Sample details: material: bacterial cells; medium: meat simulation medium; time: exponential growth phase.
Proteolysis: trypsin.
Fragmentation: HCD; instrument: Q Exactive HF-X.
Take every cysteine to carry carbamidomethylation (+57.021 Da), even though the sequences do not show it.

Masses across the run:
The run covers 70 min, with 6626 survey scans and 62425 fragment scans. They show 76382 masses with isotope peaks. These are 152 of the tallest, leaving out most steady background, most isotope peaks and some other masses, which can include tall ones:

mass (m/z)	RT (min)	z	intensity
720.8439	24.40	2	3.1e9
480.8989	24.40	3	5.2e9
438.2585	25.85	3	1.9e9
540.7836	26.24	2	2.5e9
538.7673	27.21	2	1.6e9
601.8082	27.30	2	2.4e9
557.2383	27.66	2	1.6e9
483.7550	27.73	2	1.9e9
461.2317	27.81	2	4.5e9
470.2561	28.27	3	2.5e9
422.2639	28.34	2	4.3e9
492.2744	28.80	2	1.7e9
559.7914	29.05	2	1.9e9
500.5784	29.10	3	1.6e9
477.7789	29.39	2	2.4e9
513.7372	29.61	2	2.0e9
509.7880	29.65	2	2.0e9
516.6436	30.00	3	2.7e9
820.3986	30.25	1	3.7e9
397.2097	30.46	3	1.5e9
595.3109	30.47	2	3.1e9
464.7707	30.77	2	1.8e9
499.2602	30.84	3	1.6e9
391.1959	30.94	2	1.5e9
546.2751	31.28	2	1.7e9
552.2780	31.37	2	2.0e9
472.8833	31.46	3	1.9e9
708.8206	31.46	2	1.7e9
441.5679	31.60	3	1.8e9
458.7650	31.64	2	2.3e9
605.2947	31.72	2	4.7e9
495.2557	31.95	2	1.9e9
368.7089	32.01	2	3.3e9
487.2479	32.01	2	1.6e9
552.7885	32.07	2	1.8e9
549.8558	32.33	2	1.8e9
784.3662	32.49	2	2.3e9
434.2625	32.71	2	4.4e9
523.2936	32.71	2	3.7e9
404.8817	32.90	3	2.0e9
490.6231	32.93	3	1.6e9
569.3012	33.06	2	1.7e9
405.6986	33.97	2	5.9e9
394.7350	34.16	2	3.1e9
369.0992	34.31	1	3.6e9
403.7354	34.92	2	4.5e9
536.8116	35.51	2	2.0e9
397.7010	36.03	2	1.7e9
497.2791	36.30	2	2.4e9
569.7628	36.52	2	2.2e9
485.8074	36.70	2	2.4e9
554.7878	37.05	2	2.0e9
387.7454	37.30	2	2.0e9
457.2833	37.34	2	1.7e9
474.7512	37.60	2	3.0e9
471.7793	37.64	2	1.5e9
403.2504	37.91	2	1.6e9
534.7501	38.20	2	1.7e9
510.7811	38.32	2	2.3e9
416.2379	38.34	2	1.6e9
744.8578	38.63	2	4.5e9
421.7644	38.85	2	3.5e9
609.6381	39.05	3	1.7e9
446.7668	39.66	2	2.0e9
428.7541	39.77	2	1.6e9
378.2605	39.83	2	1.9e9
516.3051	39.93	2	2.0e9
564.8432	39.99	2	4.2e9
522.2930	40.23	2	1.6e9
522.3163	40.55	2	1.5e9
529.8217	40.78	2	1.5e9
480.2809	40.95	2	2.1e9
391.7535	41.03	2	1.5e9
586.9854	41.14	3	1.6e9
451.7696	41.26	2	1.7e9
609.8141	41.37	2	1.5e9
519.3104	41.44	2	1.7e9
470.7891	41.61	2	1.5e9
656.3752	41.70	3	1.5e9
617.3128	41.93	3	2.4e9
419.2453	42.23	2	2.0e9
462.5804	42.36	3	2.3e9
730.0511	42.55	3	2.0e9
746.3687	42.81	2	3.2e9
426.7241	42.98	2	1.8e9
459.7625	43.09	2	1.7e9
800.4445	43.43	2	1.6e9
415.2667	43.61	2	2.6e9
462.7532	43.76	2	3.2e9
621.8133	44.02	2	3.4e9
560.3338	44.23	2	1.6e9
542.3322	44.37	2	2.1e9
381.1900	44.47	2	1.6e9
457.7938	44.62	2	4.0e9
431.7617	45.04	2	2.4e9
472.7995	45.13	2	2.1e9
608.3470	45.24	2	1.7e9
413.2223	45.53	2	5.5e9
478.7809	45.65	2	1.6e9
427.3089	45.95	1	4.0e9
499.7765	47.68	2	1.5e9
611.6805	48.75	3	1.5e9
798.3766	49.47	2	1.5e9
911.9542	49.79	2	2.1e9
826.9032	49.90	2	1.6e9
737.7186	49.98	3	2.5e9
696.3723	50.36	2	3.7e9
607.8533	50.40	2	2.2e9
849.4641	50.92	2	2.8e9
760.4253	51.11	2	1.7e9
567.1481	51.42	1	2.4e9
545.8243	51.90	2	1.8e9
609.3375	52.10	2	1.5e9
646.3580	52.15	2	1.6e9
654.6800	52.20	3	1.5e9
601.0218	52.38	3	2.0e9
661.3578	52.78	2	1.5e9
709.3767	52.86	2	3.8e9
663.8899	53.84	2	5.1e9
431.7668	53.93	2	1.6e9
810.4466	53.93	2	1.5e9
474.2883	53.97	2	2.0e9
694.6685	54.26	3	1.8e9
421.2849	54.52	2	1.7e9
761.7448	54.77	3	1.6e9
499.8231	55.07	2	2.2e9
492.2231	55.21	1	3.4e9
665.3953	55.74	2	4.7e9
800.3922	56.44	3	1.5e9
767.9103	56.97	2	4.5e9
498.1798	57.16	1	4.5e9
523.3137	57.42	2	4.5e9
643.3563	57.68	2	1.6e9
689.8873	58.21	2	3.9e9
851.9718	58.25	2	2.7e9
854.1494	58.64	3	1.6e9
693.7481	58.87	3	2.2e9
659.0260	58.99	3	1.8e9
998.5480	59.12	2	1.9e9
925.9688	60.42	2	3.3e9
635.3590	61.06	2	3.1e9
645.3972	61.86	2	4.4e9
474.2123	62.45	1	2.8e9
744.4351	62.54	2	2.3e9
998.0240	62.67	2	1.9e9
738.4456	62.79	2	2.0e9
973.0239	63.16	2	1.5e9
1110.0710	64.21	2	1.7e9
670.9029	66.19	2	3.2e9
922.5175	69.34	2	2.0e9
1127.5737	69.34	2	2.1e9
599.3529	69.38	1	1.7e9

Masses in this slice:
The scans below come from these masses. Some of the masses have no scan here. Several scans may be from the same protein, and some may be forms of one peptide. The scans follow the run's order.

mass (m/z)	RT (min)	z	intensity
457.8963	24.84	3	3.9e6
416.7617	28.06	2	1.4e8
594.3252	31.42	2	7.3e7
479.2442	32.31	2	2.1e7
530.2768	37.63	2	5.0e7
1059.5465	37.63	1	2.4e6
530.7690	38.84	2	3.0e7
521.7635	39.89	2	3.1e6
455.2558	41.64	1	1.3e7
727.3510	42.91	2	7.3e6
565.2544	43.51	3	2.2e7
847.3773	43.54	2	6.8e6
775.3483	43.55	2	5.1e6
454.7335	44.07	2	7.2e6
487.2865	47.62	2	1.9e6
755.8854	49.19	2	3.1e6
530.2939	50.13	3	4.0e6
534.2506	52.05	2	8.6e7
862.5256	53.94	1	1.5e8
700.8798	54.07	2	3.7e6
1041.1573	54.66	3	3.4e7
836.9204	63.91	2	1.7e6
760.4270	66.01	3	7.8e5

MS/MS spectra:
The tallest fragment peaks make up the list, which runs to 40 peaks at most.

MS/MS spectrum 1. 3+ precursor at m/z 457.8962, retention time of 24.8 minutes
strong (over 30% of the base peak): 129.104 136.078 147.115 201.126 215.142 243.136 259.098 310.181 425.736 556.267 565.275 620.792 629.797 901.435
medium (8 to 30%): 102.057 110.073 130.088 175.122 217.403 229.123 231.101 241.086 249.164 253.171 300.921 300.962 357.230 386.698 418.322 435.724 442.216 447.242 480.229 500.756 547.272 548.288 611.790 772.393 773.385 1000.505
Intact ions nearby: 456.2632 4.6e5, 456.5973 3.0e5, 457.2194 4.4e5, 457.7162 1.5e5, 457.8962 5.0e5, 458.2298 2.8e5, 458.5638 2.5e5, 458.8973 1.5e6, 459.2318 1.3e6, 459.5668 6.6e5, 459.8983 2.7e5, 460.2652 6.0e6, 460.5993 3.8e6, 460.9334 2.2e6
Top candidate: IEEVESHTHYK (prob. 99%)
Peak assignments:
  102.057 imm. E
  110.073 imm. H
  129.104 y1-H2O
  130.088 y1-NH3
  136.078 imm. Y
  147.115 y1
  201.126 internal-EV-CO
  215.142 a2
  229.123 internal-EV
  231.101 internal-EE-CO
  241.086 internal-EE-H2O
  243.136 b2
  259.098 internal-EE
  310.181 y2
  386.698 y6^2+
  442.216 y7-H2O^2+
  447.242 y3
  500.756 y8^2+
  548.288 y4
  556.267 y9-H2O^2+
  565.275 y9^2+
  620.792 y10-H2O^2+
  629.797 y10^2+
  772.393 y6
  901.435 y7
  1000.505 y8

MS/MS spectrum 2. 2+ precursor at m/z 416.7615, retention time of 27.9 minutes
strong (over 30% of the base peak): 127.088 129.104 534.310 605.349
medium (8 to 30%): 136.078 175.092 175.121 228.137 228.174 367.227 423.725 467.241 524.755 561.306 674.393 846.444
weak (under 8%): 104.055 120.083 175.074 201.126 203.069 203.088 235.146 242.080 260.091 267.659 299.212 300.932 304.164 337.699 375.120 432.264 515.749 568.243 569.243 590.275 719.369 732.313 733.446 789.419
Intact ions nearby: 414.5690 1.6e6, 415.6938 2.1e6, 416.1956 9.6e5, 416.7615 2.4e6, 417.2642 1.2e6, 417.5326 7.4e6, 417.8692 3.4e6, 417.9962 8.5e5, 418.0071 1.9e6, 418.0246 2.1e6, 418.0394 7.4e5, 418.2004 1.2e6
Top candidate: VKAPYVR (prob. 98%)
Peak assignments:
  136.078 imm. Y
  175.121 y1
  228.174 b2
  267.659 y4^2+
  299.212 b3
  367.227 y6^2+
  534.310 y4
  605.349 y5
  733.446 y6
Probably co-isolated: AMDSGDIEKER (3+, m/z 417.53): b2 203.088, y2 304.164, y3 432.264, y4 561.306, y5 674.393, y6 789.419, y7 846.444

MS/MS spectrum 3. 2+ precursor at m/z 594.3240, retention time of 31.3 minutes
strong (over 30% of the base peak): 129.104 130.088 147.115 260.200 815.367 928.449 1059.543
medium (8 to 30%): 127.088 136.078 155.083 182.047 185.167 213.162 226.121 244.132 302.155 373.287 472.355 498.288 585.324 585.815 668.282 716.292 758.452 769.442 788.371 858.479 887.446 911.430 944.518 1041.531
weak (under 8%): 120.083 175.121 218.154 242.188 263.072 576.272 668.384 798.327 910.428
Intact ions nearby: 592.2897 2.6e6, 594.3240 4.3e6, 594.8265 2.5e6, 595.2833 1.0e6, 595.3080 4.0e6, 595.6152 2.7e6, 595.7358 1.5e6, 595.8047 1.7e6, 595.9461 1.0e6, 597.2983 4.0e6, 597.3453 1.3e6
Top candidate: KDGENGDVILK (prob. 99%)
Peak assignments:
  129.104 y1-H2O
  130.088 y1-NH3
  147.115 y1
  185.167 internal-VI-CO
  213.162 internal-VI
  226.121 b2-H2O
  242.188 y2-H2O
  244.132 b2
  260.200 y2
  373.287 y3
  472.355 y4
  585.324 parent-H2O^2+
  585.815 parent-NH3^2+
  716.292 b7
  758.452 y7
  798.327 b8-NH3
  815.367 b8
  910.428 b9-H2O
  911.430 b9-NH3
  928.449 b9
  944.518 y9
  1041.531 b10
  1059.543 y10

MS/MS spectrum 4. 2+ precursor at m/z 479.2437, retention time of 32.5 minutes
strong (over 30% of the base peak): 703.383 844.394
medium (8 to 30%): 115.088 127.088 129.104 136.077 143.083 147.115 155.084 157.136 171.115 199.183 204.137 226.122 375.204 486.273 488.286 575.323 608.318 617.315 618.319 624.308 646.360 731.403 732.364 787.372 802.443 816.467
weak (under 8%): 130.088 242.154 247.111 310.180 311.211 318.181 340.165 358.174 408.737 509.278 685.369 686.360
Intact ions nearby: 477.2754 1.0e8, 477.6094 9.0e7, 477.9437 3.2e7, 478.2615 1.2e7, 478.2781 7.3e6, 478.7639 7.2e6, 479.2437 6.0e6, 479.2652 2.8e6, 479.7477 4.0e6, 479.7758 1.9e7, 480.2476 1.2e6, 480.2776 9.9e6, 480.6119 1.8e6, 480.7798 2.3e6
Top candidate: IGYDQAYK (prob. 99%)
Peak assignments:
  129.104 y1-H2O
  130.088 y1-NH3
  136.077 imm. Y
  147.115 y1
  171.115 b2
  310.180 y2
  509.278 y4
  624.308 y5
  787.372 y6
  844.394 y7

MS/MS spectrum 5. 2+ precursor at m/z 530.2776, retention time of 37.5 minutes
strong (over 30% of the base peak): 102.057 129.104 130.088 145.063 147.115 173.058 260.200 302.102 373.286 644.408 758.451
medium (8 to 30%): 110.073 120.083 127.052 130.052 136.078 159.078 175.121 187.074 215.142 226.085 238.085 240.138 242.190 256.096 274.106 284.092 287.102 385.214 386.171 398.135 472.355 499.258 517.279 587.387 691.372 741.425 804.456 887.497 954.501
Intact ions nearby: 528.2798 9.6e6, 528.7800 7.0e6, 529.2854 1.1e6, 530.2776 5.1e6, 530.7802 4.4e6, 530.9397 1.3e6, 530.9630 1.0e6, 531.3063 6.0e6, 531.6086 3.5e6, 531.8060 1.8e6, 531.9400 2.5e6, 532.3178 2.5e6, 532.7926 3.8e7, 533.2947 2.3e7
Against scan 3, this peptide measures about 128.09 Da lighter. The peaks in common include that scan's y1, y2, y3, y4 and y7.
Top candidate: DGENGDVILK (prob. 99%)
Peak assignments:
  102.057 imm. E
  129.104 y1-H2O
  130.088 y1-NH3
  145.063 a2
  147.115 y1
  159.078 internal-GE-CO
  173.058 b2
  187.074 internal-GE
  242.190 y2-H2O
  260.200 y2
  274.106 a3
  284.092 b3-H2O
  287.102 internal-NGD
  302.102 b3
  373.286 y3
  385.214 internal-GDVI
  386.171 internal-NGDV
  398.135 b4-H2O
  472.355 y4
  587.387 y5
  644.408 y6
  741.425 y7-NH3
  758.451 y7
  887.497 y8

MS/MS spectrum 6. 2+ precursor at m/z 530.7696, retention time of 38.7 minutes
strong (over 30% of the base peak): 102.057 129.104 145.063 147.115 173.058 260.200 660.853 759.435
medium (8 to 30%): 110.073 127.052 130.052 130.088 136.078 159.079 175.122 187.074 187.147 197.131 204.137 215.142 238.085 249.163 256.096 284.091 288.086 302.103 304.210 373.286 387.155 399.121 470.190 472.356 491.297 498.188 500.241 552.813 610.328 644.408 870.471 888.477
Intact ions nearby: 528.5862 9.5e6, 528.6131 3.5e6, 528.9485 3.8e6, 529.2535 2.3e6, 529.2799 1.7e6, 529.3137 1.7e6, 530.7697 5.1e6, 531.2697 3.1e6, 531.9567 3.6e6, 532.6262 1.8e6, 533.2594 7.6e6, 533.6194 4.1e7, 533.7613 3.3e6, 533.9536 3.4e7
Relative to scan 5, this peptide measures about 0.98 Da heavier. Recurring here: scan 5's b2, b3, y1, y2, y3, y4 and y6. Moved by the same mass: that scan's y7 to 759.435, y8 to 888.477.
Top candidate: DGEN(+0.98)GDVILK (prob. 99%)
Peak assignments:
  102.057 imm. E
  129.104 y1-H2O
  130.088 y1-NH3
  145.063 a2
  147.115 y1
  159.079 internal-GE-CO
  173.058 b2
  187.074 internal-GE
  260.200 y2
  284.091 b3-H2O
  288.086 internal-N(+0.98)GD
  302.103 b3
  373.286 y3
  387.155 internal-N(+0.98)GDV
  399.121 b4-H2O
  472.356 y4
  644.408 y6
  759.435 y7
  870.471 y8-H2O
  888.477 y8

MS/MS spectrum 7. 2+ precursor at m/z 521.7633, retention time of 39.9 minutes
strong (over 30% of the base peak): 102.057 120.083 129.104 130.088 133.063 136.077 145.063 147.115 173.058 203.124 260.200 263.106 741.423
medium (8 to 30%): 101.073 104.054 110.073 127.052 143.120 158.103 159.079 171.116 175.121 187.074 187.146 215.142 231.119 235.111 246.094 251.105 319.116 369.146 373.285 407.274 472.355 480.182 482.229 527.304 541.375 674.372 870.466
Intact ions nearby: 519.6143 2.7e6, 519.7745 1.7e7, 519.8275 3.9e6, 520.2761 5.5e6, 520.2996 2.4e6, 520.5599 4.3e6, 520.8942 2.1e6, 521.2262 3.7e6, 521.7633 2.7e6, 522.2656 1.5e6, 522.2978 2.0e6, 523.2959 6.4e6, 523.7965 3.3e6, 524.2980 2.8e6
Relative to scan 5, this peptide measures about 17.03 Da lighter. Recurring here: that scan's b2, y1, y2, y3 and y4. Moved by the same mass: that scan's y7 to 741.423, y8 to 870.466.
Top candidate: DGEN(-17.03)GDVILK (prob. 70%) / something else (prob. 30%)
Peak assignments:
  102.057 imm. E
  129.104 y1-H2O
  130.088 y1-NH3
  145.063 a2
  147.115 y1
  173.058 b2
  260.200 y2
  369.146 internal-N(-17.03)GDV
  373.285 y3
  472.355 y4
  741.423 y7
  870.466 y8

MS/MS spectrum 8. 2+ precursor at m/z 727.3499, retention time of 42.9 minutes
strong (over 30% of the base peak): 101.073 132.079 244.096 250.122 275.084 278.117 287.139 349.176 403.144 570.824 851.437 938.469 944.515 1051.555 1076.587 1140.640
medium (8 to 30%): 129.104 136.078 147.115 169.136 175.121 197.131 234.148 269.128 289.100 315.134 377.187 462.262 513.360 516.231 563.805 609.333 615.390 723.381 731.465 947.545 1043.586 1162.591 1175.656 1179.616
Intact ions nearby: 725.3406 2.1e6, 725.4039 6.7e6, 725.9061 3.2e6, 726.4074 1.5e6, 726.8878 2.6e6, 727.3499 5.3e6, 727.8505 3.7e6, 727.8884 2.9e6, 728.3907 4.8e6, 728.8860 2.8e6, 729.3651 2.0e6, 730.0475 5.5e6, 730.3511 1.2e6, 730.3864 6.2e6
Top candidate: NCQLSGANFIDSK (prob. 99%)
Peak assignments:
  101.073 imm. Q
  129.104 y1-H2O
  147.115 y1
  234.148 y2
  275.084 b2
  349.176 y3
  403.144 b3
  462.262 y4
  516.231 b4
  609.333 y5
  723.381 y6
  851.437 y8
  938.469 y9
  1051.555 y10
  1162.591 y11-NH3
  1179.616 y11
Probably co-isolated: NYVESEFAPLKR (2+, m/z 726.89): y1 175.121, b2 278.117, b3 377.187, y4 513.360, y6 731.465, y8 947.545, y9 1076.587, y10 1175.656

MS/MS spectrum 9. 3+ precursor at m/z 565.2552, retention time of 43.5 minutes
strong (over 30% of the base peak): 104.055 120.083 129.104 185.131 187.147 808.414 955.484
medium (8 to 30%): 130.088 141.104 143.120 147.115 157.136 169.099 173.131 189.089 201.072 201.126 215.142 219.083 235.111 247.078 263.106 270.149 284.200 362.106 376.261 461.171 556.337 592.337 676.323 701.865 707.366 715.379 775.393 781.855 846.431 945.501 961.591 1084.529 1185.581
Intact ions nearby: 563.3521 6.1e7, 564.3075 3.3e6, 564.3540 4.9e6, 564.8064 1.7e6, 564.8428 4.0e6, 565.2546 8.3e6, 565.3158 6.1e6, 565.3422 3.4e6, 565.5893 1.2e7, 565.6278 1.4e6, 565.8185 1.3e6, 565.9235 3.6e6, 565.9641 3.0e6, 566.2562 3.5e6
Top candidate: MDDFTEFTDSETKK (prob. 99%)
Peak assignments:
  104.055 imm. M
  120.083 imm. F
  129.104 y1-H2O
  130.088 y1-NH3
  147.115 y1
  219.083 a2
  235.111 internal-DF-CO
  247.078 b2
  263.106 internal-DF
  362.106 b3
  376.261 y3
  592.337 y5
  707.366 y6
  781.855 y13^2+
  808.414 y7
  955.484 y8
  1084.529 y9
  1185.581 y10
Probably co-isolated: ALVAVEGDIDK (2+, m/z 565.32): b2 185.131, b3 284.200, y6 676.323, y7 775.393, y8 846.431, y9 945.501

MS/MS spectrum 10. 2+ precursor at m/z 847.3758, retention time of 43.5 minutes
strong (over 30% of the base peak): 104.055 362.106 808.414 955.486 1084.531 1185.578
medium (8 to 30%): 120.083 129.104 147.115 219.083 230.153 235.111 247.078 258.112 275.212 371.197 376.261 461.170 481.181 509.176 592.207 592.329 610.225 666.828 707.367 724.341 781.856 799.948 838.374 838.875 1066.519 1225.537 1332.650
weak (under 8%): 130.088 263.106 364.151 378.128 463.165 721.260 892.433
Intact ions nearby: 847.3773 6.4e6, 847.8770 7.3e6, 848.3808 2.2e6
The same neutral mass as scan 9, at another charge and at about the same time. The peaks in common include scan 9's y1, y3, y6, y7, y8, y9, y10 and y13^2+.
Top candidate: MDDFTEFTDSETKK (prob. 99%)
Peak assignments:
  104.055 imm. M
  120.083 imm. F
  129.104 y1-H2O
  130.088 y1-NH3
  147.115 y1
  219.083 a2
  230.153 internal-TK
  235.111 internal-DF-CO
  247.078 b2
  263.106 internal-DF
  275.212 y2
  362.106 b3
  376.261 y3
  481.181 a4
  509.176 b4
  610.225 b5
  666.828 y11^2+
  707.367 y6
  721.260 b6-H2O
  724.341 y12^2+
  781.856 y13^2+
  808.414 y7
  838.374 parent-H2O^2+
  838.875 parent-H2O^2+ iso1
  955.486 y8
  1066.519 y9-H2O
  1084.531 y9
  1185.578 y10
  1332.650 y11

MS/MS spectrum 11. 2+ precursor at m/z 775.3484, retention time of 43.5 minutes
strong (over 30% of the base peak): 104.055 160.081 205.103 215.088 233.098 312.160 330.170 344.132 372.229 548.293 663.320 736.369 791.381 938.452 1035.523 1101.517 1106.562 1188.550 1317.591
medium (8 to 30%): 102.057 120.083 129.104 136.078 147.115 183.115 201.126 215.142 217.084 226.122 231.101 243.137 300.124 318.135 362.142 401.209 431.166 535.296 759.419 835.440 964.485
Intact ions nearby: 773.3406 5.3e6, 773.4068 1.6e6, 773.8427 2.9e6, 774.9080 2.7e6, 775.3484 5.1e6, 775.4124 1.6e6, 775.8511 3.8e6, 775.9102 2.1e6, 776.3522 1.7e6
Top candidate: MTESYFQDCQLK (prob. 99%)
Peak assignments:
  102.057 imm. E
  104.055 imm. M
  120.083 imm. F
  129.104 y1-H2O
  136.078 imm. Y
  147.115 y1
  205.103 a2
  215.088 b2-H2O
  217.084 internal-ES
  231.101 internal-TE
  233.098 b2
  300.124 internal-TES-H2O
  318.135 internal-TES
  344.132 b3-H2O
  362.142 b3
  431.166 b4-H2O
  548.293 y4
  663.320 y5
  791.381 y6
  938.452 y7
  1101.517 y8
  1188.550 y9
  1317.591 y10
Probably co-isolated: LSELAAEVSNYPQK (2+, m/z 774.91): b2 201.126, b3 330.170, y3 372.229, y4 535.296, y6 736.369, y7 835.440, y8 964.485, y9 1035.523, y10 1106.562

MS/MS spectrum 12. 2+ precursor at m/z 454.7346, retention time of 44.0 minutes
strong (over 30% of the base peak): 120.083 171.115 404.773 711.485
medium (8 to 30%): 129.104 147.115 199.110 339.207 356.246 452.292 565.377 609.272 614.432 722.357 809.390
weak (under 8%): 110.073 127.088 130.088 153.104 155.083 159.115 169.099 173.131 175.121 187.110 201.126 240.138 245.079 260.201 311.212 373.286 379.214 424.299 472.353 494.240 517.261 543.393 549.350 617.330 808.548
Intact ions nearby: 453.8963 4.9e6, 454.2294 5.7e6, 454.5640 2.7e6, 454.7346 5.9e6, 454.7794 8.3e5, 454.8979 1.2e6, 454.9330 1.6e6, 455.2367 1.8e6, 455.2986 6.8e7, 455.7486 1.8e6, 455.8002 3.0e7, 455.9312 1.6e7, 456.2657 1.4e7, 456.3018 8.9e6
Top candidate: VSLDDFGR (prob. 99%)
Peak assignments:
  120.083 imm. F
  159.115 a2
  169.099 b2-H2O
  175.121 y1
  187.110 b2
  379.214 y3
  494.240 y4
  609.272 y5
  722.357 y6
  809.390 y7
Probably co-isolated: TPPAAVLLK (2+, m/z 455.30): y1 147.115, b2 199.110, y2 260.201, y3 373.286, y4 472.353, y5 543.393, y6 614.432, y7 711.485

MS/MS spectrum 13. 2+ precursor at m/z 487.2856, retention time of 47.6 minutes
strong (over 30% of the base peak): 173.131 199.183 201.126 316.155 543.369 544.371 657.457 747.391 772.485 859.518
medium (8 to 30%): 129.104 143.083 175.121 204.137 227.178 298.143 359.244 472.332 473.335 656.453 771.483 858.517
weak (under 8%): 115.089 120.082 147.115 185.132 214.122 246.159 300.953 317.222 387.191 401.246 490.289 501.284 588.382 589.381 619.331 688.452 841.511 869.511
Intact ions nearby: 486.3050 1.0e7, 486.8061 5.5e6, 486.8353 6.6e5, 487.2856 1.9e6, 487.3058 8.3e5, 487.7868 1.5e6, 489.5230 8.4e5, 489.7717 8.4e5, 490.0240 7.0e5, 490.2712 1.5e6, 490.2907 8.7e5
Top candidate: LIGAEALMR (prob. 98%)
Peak assignments:
  175.121 y1
  199.183 a2
  227.178 b2
  490.289 y4
  619.331 y5
  747.391 y7
Probably co-isolated: ISDIALIAR (2+, m/z 486.30): b2 201.126, y2 246.159, b3 316.155, y3 359.244, y4 472.332, y5 543.369, y6 656.453, y7 771.483, y8 858.517

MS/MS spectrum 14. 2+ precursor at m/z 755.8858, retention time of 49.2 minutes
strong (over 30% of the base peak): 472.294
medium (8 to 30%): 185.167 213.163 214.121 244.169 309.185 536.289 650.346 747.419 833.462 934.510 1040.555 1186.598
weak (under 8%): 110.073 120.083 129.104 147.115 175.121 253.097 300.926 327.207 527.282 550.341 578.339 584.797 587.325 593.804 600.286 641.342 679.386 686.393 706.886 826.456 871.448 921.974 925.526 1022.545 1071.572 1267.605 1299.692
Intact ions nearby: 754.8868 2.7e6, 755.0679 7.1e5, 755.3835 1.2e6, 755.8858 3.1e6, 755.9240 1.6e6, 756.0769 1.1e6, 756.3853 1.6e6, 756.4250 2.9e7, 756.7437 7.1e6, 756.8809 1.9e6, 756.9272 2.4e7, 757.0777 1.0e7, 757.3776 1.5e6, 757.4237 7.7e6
Top candidate: SFELGVFKEDDPK (prob. 50%) / something else (prob. 50%)
Peak assignments:
  120.083 imm. F
  147.115 y1
  244.169 y2
  1267.605 b11

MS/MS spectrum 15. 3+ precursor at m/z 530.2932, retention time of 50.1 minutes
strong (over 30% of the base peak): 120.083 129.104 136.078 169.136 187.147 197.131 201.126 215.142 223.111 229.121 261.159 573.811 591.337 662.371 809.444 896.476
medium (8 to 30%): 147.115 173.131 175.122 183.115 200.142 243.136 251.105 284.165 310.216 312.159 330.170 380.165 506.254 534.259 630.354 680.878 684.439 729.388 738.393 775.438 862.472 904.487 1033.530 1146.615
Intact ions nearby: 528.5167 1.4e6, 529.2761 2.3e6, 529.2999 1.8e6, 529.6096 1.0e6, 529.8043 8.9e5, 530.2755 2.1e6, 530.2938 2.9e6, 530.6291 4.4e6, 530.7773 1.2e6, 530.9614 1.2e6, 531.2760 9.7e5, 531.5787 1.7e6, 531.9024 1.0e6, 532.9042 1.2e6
Top candidate: LDTILEELKGTDNK (prob. 99%)
Peak assignments:
  129.104 y1-H2O
  147.115 y1
  201.126 a2
  229.121 b2
  261.159 y2
  312.159 b3-H2O
  330.170 b3
  534.259 y5
  573.811 y10^2+
  630.354 y11^2+
  680.878 y12^2+
  729.388 y13-H2O^2+
  738.393 y13^2+
  775.438 y7
  904.487 y8
  1033.530 y9
  1146.615 y10
Probably co-isolated: YSFASMVVR (2+, m/z 530.27): y1 175.122, b2 251.105, y5 591.337, y6 662.371, y7 809.444, y8 896.476

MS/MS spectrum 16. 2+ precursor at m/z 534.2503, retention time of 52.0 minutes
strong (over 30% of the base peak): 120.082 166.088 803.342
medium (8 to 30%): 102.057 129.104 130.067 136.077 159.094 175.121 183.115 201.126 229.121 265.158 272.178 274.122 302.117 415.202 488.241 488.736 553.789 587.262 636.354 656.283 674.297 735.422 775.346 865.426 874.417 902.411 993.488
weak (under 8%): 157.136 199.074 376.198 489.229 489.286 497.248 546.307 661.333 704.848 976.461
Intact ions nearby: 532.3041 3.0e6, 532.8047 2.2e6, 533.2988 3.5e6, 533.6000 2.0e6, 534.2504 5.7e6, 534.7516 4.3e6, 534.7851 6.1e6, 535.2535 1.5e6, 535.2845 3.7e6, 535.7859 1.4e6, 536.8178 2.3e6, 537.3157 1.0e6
Top candidate: RDEWSEVF (prob. 98%)
Peak assignments:
  102.057 imm. E
  120.082 imm. F
  159.094 imm. W
  166.088 y1
  201.126 internal-EV-CO
  229.121 internal-EV
  265.158 y2
  274.122 internal-WS
  587.262 b4
  656.283 b5-H2O
  674.297 b5
  775.346 a6
  803.342 b6
  874.417 a7
  902.411 b7
Probably co-isolated: EGFVFLSNR (2+, m/z 534.78): y1 175.121, y3 376.198, y4 489.286, y5 636.354, y6 735.422

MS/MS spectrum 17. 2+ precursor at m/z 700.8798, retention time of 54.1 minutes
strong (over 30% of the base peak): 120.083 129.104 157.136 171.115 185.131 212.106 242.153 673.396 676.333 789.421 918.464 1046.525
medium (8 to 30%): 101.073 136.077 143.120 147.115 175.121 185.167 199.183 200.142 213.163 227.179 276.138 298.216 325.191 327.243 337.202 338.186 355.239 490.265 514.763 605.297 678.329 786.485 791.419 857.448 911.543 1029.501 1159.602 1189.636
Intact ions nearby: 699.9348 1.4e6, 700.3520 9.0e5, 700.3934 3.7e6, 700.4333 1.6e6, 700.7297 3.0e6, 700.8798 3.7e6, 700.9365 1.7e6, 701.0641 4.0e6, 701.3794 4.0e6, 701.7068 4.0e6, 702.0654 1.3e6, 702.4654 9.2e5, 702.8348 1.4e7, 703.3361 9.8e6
Top candidate: VAALQEIADTVDR (prob. 99%)
Peak assignments:
  101.073 imm. Q
  143.120 a2
  171.115 b2
  175.121 y1
  242.153 b3
  327.243 a4
  355.239 b4
  490.265 y4
  514.763 y9-H2O^2+
  605.297 y5
  676.333 y6
  789.421 y7
  918.464 y8
  1029.501 y9-NH3
  1046.525 y9
  1159.602 y10

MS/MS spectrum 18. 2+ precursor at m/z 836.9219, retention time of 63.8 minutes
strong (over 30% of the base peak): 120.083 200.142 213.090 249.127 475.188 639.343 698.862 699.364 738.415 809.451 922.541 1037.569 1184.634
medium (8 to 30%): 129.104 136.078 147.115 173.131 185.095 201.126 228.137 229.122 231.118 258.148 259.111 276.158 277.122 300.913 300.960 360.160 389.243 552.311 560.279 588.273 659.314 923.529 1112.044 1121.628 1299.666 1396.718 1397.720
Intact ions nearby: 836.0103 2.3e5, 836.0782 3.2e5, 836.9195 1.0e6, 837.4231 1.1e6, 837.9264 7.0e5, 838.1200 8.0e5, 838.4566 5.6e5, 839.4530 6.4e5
Top candidate: EFPDFDLAVSYLEK (prob. 99%)
Peak assignments:
  120.083 imm. F
  129.104 y1-H2O
  136.078 imm. Y
  147.115 y1
  185.095 internal-PD-CO
  201.126 internal-DL-CO
  213.090 internal-PD
  229.122 internal-DL
  249.127 a2
  258.148 y2-H2O
  259.111 b2-H2O
  276.158 y2
  277.122 b2
  360.160 internal-FPD
  389.243 y3
  475.188 internal-PDFD
  552.311 y4
  588.273 internal-PDFDL
  639.343 y5
  659.314 internal-PDFDLA
  698.862 y12^2+
  699.364 y12^2+ iso1
  738.415 y6
  809.451 y7
  922.541 y8
  1037.569 y9
  1184.634 y10
  1299.666 y11
  1396.718 y12
  1397.720 y12 iso1

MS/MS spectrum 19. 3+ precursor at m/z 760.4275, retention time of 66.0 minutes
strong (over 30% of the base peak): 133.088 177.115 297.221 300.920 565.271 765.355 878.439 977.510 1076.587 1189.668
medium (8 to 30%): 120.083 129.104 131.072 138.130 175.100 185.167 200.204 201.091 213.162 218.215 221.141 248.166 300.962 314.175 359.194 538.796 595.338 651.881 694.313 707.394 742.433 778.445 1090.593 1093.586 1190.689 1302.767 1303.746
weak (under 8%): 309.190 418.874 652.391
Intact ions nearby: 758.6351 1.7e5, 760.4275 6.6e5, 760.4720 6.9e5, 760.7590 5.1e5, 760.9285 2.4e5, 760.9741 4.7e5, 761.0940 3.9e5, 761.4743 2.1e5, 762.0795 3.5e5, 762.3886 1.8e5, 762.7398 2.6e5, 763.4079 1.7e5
Top candidate: AVIQLAHDLDILVLAEGMETK (prob. 90%)
Peak assignments:
  129.104 y1-H2O
  185.167 internal-VI-CO
  201.091 internal-AE
  213.162 internal-VI
  248.166 y2
  314.175 internal-LAE
  359.194 y3-H2O
  538.796 b10^2+
  565.271 y5
  595.338 b11^2+
  651.881 b12^2+
  694.313 y6
  707.394 y13-H2O^2+
  765.355 y7
  878.439 y8
  977.510 y9
  1076.587 b10
  1090.593 y10
  1189.668 b11
  1302.767 b12

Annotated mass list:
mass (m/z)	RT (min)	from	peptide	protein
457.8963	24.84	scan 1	IEEVESHTHYK	Pentapeptide repeat-containing protein (A0AAW9K1Y5)
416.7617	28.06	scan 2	VKAPYVR	luxS
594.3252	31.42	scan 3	KDGENGDVILK	luxS
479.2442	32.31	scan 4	IGYDQAYK	Pentapeptide repeat-containing protein (A0AAW9K1Y5)
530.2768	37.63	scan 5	DGENGDVILK	luxS
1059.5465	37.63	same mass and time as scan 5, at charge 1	DGENGDVILK	luxS
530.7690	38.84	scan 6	DGEN(+0.98)GDVILK	luxS
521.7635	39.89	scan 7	DGEN(-17.03)GDVILK (uncertain)	luxS, if the peptide is right
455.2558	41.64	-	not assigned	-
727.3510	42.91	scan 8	NCQLSGANFIDSK	Pentapeptide repeat-containing protein (A0AAW9K1Y5)
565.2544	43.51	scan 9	MDDFTEFTDSETKK	Uncharacterized protein (A0AAW9K785)
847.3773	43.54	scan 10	MDDFTEFTDSETKK	Uncharacterized protein (A0AAW9K785)
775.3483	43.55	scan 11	MTESYFQDCQLK	Pentapeptide repeat-containing protein (A0AAW9K1Y5)
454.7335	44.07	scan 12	VSLDDFGR	EAL domain-containing protein (A0AAW9K4R6)
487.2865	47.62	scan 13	LIGAEALMR	EAL domain-containing protein (A0AAW9K4R6)
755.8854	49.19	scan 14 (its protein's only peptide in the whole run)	SFELGVFKEDDPK (uncertain)	UPF0398 protein RAK27_17690 (A0AAW9JVD1), if the peptide is right (rests on one peptide)
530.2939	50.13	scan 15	LDTILEELKGTDNK	Uncharacterized protein (A0AAW9K785)
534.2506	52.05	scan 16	RDEWSEVF	luxS
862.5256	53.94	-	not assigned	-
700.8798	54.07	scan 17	VAALQEIADTVDR	Uncharacterized protein (A0AAW9K785)
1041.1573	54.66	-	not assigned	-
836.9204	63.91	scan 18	EFPDFDLAVSYLEK	EAL domain-containing protein (A0AAW9K4R6)
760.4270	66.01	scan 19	AVIQLAHDLDILVLAEGMETK	EAL domain-containing protein (A0AAW9K4R6)

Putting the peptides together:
- Scans 1, 4, 8 and 11: 4 peptides of Pentapeptide repeat-containing protein (RAK27_01560, A0AAW9K1Y5). These scans cover residues 21-31, 91-103, 134-145 and 189-196 of its 207 residues.
- Scans 2, 3, 5, 6 and 16: 4 peptides of S-ribosylhomocysteine lyase (luxS, A0AAW9K7S4). These scans cover residues 13-19, 24-34 and 142-149 of its 149 residues. Scan 7 may belong here too.
- Scans 9, 10, 15 and 17: 3 peptides of Uncharacterized protein (RAK27_05670, A0AAW9K785). These scans cover residues 1-41 of its 76 residues.
- Scans 12, 13, 18 and 19: 4 peptides of EAL domain-containing protein (RAK27_01445, A0AAW9K4R6). These scans cover residues 30-38, 129-142, 150-157 and 195-215 of its 252 residues.